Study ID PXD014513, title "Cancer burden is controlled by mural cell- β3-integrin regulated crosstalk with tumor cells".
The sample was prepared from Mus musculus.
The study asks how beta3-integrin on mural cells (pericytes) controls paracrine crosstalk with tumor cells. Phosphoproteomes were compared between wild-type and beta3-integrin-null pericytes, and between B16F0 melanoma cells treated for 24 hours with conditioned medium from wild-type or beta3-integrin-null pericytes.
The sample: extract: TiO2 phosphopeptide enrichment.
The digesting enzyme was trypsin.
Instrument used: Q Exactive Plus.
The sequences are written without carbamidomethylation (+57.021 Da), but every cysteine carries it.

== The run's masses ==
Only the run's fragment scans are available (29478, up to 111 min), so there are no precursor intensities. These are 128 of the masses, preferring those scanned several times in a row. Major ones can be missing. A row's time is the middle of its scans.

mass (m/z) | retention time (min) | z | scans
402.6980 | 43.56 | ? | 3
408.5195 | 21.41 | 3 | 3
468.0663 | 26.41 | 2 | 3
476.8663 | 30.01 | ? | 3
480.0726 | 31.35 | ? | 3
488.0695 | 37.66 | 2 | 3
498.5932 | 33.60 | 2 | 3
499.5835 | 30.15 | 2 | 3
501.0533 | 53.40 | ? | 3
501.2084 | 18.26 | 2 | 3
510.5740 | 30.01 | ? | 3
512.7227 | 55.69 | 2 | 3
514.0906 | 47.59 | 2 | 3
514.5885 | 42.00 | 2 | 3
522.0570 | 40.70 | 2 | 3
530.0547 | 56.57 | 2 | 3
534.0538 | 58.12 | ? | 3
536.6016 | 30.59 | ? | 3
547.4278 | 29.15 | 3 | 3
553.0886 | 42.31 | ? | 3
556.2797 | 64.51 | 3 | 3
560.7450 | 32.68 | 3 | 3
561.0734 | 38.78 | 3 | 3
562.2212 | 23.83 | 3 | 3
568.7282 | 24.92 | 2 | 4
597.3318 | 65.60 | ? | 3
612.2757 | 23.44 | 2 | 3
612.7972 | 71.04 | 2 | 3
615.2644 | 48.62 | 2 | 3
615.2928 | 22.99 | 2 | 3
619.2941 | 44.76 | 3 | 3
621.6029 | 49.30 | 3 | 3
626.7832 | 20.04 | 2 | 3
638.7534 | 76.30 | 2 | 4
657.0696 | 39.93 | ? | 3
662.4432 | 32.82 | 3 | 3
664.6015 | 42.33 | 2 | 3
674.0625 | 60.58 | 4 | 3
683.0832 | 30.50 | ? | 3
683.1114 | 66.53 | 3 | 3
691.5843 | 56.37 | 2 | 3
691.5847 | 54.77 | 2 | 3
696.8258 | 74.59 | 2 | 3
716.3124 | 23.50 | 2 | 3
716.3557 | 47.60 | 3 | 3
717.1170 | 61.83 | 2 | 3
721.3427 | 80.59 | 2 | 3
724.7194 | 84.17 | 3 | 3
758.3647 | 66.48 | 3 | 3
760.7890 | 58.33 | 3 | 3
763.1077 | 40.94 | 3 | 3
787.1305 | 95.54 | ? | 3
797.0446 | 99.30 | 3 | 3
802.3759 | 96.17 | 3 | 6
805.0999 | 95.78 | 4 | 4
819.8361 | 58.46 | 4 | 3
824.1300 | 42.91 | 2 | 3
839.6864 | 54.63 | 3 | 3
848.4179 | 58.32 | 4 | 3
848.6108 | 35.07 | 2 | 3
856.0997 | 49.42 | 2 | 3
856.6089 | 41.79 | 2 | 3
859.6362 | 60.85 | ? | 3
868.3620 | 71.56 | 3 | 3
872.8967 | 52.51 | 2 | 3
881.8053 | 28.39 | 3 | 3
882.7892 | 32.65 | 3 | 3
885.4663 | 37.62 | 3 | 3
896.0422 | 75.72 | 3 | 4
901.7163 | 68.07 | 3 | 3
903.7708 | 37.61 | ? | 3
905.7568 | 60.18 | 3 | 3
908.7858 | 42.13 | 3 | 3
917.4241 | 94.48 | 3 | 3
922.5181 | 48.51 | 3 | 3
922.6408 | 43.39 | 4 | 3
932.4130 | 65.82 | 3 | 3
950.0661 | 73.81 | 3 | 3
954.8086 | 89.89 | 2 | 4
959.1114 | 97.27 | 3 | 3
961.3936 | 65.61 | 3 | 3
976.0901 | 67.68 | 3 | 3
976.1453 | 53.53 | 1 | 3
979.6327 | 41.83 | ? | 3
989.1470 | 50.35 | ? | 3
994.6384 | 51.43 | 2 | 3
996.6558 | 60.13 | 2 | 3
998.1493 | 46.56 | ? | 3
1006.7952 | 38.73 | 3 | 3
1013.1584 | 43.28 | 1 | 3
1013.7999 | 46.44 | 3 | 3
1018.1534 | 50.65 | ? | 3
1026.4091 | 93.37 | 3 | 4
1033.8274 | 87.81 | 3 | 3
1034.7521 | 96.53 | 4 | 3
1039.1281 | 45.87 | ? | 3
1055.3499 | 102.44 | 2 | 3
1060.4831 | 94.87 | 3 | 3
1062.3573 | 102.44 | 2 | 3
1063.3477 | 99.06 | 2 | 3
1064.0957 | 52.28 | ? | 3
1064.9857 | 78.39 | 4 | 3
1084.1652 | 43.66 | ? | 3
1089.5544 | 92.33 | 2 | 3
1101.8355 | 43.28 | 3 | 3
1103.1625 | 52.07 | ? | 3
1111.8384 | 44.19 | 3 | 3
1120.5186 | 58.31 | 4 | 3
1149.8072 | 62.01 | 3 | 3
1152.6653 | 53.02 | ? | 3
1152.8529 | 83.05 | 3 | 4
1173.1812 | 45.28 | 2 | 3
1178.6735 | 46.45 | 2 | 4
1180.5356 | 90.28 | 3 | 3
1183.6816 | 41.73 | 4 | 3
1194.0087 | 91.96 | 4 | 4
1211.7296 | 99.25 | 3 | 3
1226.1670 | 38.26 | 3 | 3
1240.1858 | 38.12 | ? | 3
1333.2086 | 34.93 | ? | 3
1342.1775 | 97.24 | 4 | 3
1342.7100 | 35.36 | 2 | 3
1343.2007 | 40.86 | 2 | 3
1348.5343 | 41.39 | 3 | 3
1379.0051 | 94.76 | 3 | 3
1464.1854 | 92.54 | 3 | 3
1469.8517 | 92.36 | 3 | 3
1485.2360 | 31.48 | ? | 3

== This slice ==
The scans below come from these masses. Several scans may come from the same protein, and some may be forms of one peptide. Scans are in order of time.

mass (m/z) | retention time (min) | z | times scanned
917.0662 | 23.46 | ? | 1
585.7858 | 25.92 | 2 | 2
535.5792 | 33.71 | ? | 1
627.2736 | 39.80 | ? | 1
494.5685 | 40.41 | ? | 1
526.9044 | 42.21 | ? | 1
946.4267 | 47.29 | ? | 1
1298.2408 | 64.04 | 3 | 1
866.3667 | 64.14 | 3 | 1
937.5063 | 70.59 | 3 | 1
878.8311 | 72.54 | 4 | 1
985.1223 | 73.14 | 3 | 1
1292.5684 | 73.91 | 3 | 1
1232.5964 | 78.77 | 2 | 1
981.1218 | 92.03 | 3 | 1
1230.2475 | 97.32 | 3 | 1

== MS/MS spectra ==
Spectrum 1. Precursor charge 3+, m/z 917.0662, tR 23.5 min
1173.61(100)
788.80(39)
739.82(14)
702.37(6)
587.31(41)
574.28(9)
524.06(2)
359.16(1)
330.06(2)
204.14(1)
Interpreted peaks: 1173.61 -> y10, 587.31 -> y10++, 788.80 -> b11++
Possible sequences:
1) KCCNHPY(+79.97)MIEYPIDPVTQEFK: 0.30
2) KCCNHPYMIEY(+79.97)PIDPVTQEFK: 0.25
Too few site-determining ions to place the modification firmly.
From: Lymphocyte-specific helicase (Hells, Q60848), if the peptide is right

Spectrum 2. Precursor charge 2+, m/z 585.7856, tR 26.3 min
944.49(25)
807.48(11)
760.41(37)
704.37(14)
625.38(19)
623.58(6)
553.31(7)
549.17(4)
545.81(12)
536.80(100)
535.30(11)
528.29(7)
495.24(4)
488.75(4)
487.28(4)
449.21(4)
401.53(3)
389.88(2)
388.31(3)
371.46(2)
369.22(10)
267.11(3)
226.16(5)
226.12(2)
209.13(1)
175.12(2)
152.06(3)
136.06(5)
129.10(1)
Interpreted peaks: 175.12 -> y1 +R, 369.22 -> y3 +PP, 226.16 -> b2 +KP, 535.30 -> y5-H3PO4, 760.41 -> y7-H3PO4, 944.49 -> y9-H3PO4, 209.13 -> b2-NH3, 704.37 -> b7-H3PO4, 536.80 -> parent-H3PO4++, 226.12 -> PQ internal
Possible sequences:
1) KPSPQPS(+79.97)PPR: 0.85
2) KPS(+79.97)PQPSPPR: 0.10
Too few site-determining ions to place the modification firmly.
From: Cyclin-K (Ccnk, O88874)

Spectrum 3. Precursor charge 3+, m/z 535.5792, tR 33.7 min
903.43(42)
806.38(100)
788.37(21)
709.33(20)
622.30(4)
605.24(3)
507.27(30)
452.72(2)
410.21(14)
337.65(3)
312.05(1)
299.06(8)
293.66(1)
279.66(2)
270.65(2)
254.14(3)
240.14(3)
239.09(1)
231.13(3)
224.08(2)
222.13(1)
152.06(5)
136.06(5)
Interpreted peaks: 622.30 -> y5, 709.33 -> y6 +S, 806.38 -> y7 +P, 903.43 -> y8 +P, 605.24 -> b5, 788.37 -> y7-H2O, 410.21 -> b4-H3PO4, 507.27 -> b5-H3PO4, 254.14 -> b5-H3PO4++
Possible sequences:
1) RPSS(+79.97)PPPPSCSSLR: 0.65
2) RPS(+79.97)SPPPPSCSSLR: 0.25
Too few site-determining ions to place the modification firmly.
From: Zinc finger protein 318 (Znf318, Q99PP2)

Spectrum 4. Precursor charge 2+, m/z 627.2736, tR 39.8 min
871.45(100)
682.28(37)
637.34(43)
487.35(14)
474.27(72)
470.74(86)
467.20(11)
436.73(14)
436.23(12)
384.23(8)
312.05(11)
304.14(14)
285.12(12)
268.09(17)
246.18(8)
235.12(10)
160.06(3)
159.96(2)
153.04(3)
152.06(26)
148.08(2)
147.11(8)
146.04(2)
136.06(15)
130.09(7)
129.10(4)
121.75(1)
Interpreted peaks: 147.11 -> y1 +K, 246.18 -> y2 +V, 474.27 -> y4 +PM, 637.34 -> y5 +Y, 871.45 -> y7 +PH, 436.23 -> y7++, 129.10 -> y1-H2O, 130.09 -> y1-NH3, 470.74 -> y8-H3PO4++, 285.12 -> b3-H3PO4, 235.12 -> PH internal
Possible sequences:
1) SQS(+79.97)PHYPMVK: 0.98
From: Smad nuclear-interacting protein 1 (Snip1, Q8BIZ6)

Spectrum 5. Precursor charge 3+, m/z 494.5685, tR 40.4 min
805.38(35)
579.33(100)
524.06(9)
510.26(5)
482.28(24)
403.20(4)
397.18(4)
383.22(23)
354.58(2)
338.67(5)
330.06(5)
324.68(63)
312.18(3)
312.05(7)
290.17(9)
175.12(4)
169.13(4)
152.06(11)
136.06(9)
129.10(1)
Interpreted peaks: 175.12 -> y1 +R, 312.18 -> y2 +H, 383.22 -> y3 +A, 482.28 -> y4 +V, 579.33 -> y5 +P, 290.17 -> y5++, 397.18 -> b3 +(-17.03)-QER, 510.26 -> b4 +L, 338.67 -> b6-H3PO4++, 805.38 -> b7-H3PO4, 403.20 -> b7-H3PO4++
Possible sequences:
1) (-17.03)-QERLS(+79.97)PEPVAHR: 0.99
From: Smad nuclear-interacting protein 1 (Snip1, Q8BIZ6)

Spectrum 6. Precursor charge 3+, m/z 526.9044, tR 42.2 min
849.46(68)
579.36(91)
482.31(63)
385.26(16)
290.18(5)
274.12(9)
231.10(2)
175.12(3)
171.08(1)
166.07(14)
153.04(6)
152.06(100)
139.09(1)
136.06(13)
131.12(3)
Interpreted peaks: 175.12 -> y1 +R, 385.26 -> y3 +PI, 482.31 -> y4 +P, 579.36 -> y5 +P, 290.18 -> y5++, 274.12 -> b2 +IC, 849.46 -> y8-H3PO4, 231.10 -> TE internal
Possible sequences:
1) ICTEQSNS(+79.97)PPPIR: 0.80
2) ICTEQS(+79.97)NSPPPIR: 0.15
Too few site-determining ions to place the modification firmly.
From: Tyrosine-protein phosphatase non-receptor type 14 (Ptpn14, Q62130)

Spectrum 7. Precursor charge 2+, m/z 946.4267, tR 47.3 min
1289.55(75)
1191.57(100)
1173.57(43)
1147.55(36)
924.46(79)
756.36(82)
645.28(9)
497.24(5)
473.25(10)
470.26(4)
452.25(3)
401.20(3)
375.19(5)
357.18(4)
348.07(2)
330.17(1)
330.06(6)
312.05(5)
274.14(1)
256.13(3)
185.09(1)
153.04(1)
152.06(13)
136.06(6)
Interpreted peaks: 473.25 -> y5, 756.36 -> y8 +PGE, 924.46 -> y10 +PA, 1289.55 -> y13 +PTS(+79.97), 645.28 -> y13++, 274.14 -> b3 +TTA, 375.19 -> b4 +T, 497.24 -> y11-H3PO4++, 1191.57 -> y13-H3PO4, 185.09 -> b2-H2O, 256.13 -> b3-H2O, 357.18 -> b4-H2O, 470.26 -> b5-H2O, 330.17 -> TLD internal, 401.20 -> ATLD internal
Possible sequences:
1) TTATLDPTS(+79.97)PAPGEGPSGR: 0.90
From: TCF3 fusion partner homolog (Tfpt, Q3U1J1)

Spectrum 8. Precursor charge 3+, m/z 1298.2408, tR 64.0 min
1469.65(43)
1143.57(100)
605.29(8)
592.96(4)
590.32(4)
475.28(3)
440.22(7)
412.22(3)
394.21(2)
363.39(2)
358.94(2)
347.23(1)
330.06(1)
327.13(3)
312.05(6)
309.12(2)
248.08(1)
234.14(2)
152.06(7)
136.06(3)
Interpreted peaks: 234.14 -> y2 +SK, 347.23 -> y3 +L, 475.28 -> y4 +Q, 590.32 -> y5 +D, 1469.65 -> y14, 327.13 -> b3-NH3, 440.22 -> b4-NH3, 1143.57 -> b11-NH3, 605.29 -> PAHPMA internal
Possible sequences:
1) QQSLVPAHPMAPPS(+79.97)PSTTSSNNNSSSSSNSGWDQLSK: 0.15
2) QQSLVPAHPMAPPSPSTTSSNNNSSSSSNS(+79.97)GWDQLSK: 0.05
3) QQSLVPAHPMAPPSPSTTSSNNNSSSSS(+79.97)NSGWDQLSK: 0.05
Too few site-determining ions to place the modification firmly.
From: RNA binding motif, single stranded interacting protein 1 (Rbms1, E9PZ21), if the peptide is right

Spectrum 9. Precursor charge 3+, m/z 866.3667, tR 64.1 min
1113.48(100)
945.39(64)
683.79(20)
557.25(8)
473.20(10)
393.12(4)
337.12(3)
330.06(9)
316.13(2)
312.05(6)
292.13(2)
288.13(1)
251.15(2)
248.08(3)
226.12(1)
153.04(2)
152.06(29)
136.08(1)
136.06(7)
Interpreted peaks: 945.39 -> y8, 473.20 -> y8++, 1113.48 -> y10 +PA, 557.25 -> y10++, 316.13 -> b2 +EW, 683.79 -> y13-H3PO4++, 288.13 -> a2, 226.12 -> PQ internal, 292.13 -> YQ internal, 393.12 -> PQS(+79.97) internal, 136.08 -> imm(Y)
Possible sequences:
1) EWYQSTIPQS(+79.97)PSPAPDDQEEGR: 0.40
2) EWYQSTIPQSPS(+79.97)PAPDDQEEGR: 0.15
Too few site-determining ions to place the modification firmly.
From: 3',5'-cyclic-AMP phosphodiesterase 4D (Pde4d, Q01063), if the peptide is right

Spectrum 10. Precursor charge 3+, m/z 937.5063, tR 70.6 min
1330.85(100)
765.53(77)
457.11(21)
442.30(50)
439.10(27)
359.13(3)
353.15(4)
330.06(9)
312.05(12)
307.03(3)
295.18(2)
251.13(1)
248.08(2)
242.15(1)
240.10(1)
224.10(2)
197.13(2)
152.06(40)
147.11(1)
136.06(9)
Interpreted peaks: 147.11 -> y1 +K, 442.30 -> y4 +PVV, 765.53 -> y7 +PIL, 1330.85 -> y12, 197.13 -> PV internal, 242.15 -> QL internal
Possible sequences:
1) EGTTQQLQTTS(+79.97)PKPLVQQPILPVVK: 0.40
From: RNA-binding protein 26 (Rbm26, E9PYZ7), if the peptide is right

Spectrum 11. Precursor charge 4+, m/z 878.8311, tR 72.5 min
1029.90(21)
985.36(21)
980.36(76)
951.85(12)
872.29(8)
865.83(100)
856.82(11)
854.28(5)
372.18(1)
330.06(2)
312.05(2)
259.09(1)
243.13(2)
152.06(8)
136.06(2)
Interpreted peaks: 865.83 -> y13++, 951.85 -> y15++ +GD, 980.36 -> y16++ +G, 1029.90 -> y17++ +V, 856.82 -> y13-H2O++, 872.29 -> b8-H3PO4, 985.36 -> b9-H3PO4, 243.13 -> EI internal, 259.09 -> EE internal, 372.18 -> EEI internal
Possible sequences:
1) EDNS(+79.97)EGEEILEEVGGDPEEEDDHHMEFCR: 0.60
From: Chromodomain-helicase-DNA-binding protein 4 (Chd4, Q6PDQ2), if the peptide is right

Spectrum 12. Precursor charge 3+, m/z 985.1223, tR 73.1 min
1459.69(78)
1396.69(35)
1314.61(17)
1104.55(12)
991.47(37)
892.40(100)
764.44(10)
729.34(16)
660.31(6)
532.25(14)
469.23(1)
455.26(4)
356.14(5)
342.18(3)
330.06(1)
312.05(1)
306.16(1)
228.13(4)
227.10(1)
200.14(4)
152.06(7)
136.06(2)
Interpreted peaks: 306.16 -> y2 +MR, 532.25 -> y4 +PE, 660.31 -> y5 +Q, 228.13 -> b2 +NL, 342.18 -> b3 +N, 455.26 -> b4 +I, 1396.69 -> b12, 729.34 -> y6-H3PO4, 892.40 -> y7-H3PO4, 991.47 -> y8-H3PO4, 1104.55 -> y9-H3PO4, 1459.69 -> y12-H3PO4, 200.14 -> a2, 227.10 -> PE internal, 356.14 -> PEE internal, 469.23 -> PEEL internal
Possible sequences:
1) NLNIINTHAYNQPEELVYS(+79.97)QPEMR: 0.90
From: Tyrosine-protein phosphatase non-receptor type 14 (Ptpn14, Q62130)

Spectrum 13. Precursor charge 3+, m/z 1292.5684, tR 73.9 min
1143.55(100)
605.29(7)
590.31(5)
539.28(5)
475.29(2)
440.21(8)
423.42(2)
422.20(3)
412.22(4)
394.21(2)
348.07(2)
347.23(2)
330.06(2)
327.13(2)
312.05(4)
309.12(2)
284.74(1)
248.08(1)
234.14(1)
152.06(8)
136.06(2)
Interpreted peaks: 234.14 -> y2 +SK, 347.23 -> y3 +L, 475.29 -> y4 +Q, 590.31 -> y5 +D, 327.13 -> b3 +(-17.03)-QQS, 440.21 -> b4 +L, 539.28 -> b5 +V, 1143.55 -> b11, 309.12 -> b3-H2O, 422.20 -> b4-H2O, 412.22 -> a4
Possible sequences:
1) (-17.03)-QQSLVPAHPMAPPS(+79.97)PSTTSSNNNSSSSSNSGWDQLSK: 0.15
2) (-17.03)-QQSLVPAHPMAPPSPSTTSSNNNSSSSSNS(+79.97)GWDQLSK: 0.05
3) (-17.03)-QQSLVPAHPMAPPSPSTTSSNNNSSSSS(+79.97)NSGWDQLSK: 0.05
Too few site-determining ions to place the modification firmly.
From: RNA binding motif, single stranded interacting protein 1 (Rbms1, E9PZ21), if the peptide is right

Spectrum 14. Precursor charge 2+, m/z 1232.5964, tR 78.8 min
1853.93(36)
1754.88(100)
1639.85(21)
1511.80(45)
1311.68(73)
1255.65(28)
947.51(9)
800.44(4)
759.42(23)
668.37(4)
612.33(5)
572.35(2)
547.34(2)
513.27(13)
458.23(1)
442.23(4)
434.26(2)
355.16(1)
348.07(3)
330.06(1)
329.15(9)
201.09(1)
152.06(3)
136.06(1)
Interpreted peaks: 434.26 -> y4, 547.34 -> y5 +L, 759.42 -> y7 +PD, 201.09 -> b2 +AE, 329.15 -> b3 +Q, 442.23 -> b4 +L, 513.27 -> b5 +A, 612.33 -> b6 +V, 1311.68 -> y13-H2O, 1511.80 -> y15-H3PO4, 1639.85 -> y17-H3PO4, 1754.88 -> y18-H3PO4
Possible sequences:
1) AEQLAVN(+0.98)GAS(+79.97)LGPSISEPDLTSVK: 0.40
2) AEQLAVNGASLGPSIS(+79.97)EPDLTSVK via the M+1 peak: 0.35
3) AEQLAVNGASLGPS(+79.97)ISEPDLTSVK via the M+1 peak: 0.10
From: Tyrosine-protein phosphatase non-receptor type 14 (Ptpn14, Q62130)

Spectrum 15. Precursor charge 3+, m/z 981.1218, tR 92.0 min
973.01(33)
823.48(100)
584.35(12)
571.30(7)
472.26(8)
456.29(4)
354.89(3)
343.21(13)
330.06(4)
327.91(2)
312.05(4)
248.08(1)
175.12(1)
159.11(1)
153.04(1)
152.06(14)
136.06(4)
Interpreted peaks: 175.12 -> y1 +R, 343.21 -> y3 +PA, 456.29 -> y4 +L, 584.35 -> y5 +Q, 823.48 -> y8 +PAA, 973.01 -> y18-H3PO4++, 159.11 -> a2, 472.26 -> PFLN internal
Possible sequences:
1) SVTDYDFAPFLNNS(+79.97)PQQNPAAQLPAR: 0.55
From: Unconventional myosin-VI (Myo6, Q64331), if the peptide is right

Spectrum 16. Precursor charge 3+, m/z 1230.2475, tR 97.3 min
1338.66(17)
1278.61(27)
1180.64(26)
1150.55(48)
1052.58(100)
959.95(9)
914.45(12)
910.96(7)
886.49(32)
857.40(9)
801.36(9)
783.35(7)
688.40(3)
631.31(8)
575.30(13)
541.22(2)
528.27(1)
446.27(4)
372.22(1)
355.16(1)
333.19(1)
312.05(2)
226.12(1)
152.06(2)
Interpreted peaks: 333.19 -> y3 +ASR, 446.27 -> y4 +L, 688.40 -> y6 +LE, 886.49 -> y8 +PT, 1150.55 -> y10 +PS(+79.97), 1278.61 -> y12 +GA, 959.95 -> y19++, 801.36 -> b8, 914.45 -> b9 +L, 1052.58 -> y10-H3PO4, 1180.64 -> y12-H3PO4, 910.96 -> y19-H3PO4++, 541.22 -> b6-H2O, 783.35 -> b8-H2O, 226.12 -> PQ internal, 355.16 -> EPQ internal, 631.31 -> PLGYAE internal
Possible sequences:
1) EGSLGDELLPLGYAEPEPQEGASAGAPS(+79.97)PTLELASR: 0.90
From: BTB/POZ domain-containing protein KCTD12 (Kctd12, Q6WVG3)

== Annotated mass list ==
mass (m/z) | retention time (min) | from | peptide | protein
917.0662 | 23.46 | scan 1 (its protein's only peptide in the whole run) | KCCNHPY(+79.97)MIEYPIDPVTQEFK (only a guess) | Hells, if the peptide is right (rests on one peptide)
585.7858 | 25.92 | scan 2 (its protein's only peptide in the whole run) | KPSPQPS(+79.97)PPR (site uncertain) | Ccnk (rests on one peptide)
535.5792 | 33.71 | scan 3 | RPSS(+79.97)PPPPSCSSLR (site uncertain) | Znf318
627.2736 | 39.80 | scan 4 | SQS(+79.97)PHYPMVK | Snip1
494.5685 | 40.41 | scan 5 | (-17.03)-QERLS(+79.97)PEPVAHR | Snip1
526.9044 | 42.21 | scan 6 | ICTEQSNS(+79.97)PPPIR (site uncertain) | Ptpn14
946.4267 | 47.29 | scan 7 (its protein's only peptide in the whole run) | TTATLDPTS(+79.97)PAPGEGPSGR | Tfpt (rests on one peptide)
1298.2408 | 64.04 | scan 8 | QQSLVPAHPMAPPS(+79.97)PSTTSSNNNSSSSSNSGWDQLSK (only a guess) | Rbms1, if the peptide is right
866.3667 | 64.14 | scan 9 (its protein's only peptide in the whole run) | EWYQSTIPQS(+79.97)PSPAPDDQEEGR (only a guess) | Pde4d, if the peptide is right (rests on one peptide)
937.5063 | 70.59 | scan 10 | EGTTQQLQTTS(+79.97)PKPLVQQPILPVVK (only a guess) | Rbm26, if the peptide is right
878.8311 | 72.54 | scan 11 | EDNS(+79.97)EGEEILEEVGGDPEEEDDHHMEFCR (uncertain) | Chd4, if the peptide is right
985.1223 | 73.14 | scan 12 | NLNIINTHAYNQPEELVYS(+79.97)QPEMR | Ptpn14
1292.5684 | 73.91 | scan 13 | (-17.03)-QQSLVPAHPMAPPS(+79.97)PSTTSSNNNSSSSSNSGWDQLSK (only a guess) | Rbms1, if the peptide is right
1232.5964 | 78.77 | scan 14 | AEQLAVN(+0.98)GAS(+79.97)LGPSISEPDLTSVK (modification uncertain) | Ptpn14
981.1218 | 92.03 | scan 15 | SVTDYDFAPFLNNS(+79.97)PQQNPAAQLPAR (uncertain) | Myo6, if the peptide is right
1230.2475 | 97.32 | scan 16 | EGSLGDELLPLGYAEPEPQEGASAGAPS(+79.97)PTLELASR | Kctd12

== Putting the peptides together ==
- Scans 4 and 5: 2 peptides of Smad nuclear-interacting protein 1 (Snip1, Q8BIZ6). These scans cover residues 29-40 and 89-98 of its 383 residues.
- Scans 6, 12 and 14: 3 peptides of Tyrosine-protein phosphatase non-receptor type 14 (Ptpn14, Q62130). These scans cover residues 307-319, 468-491 and 796-819 of its 1189 residues.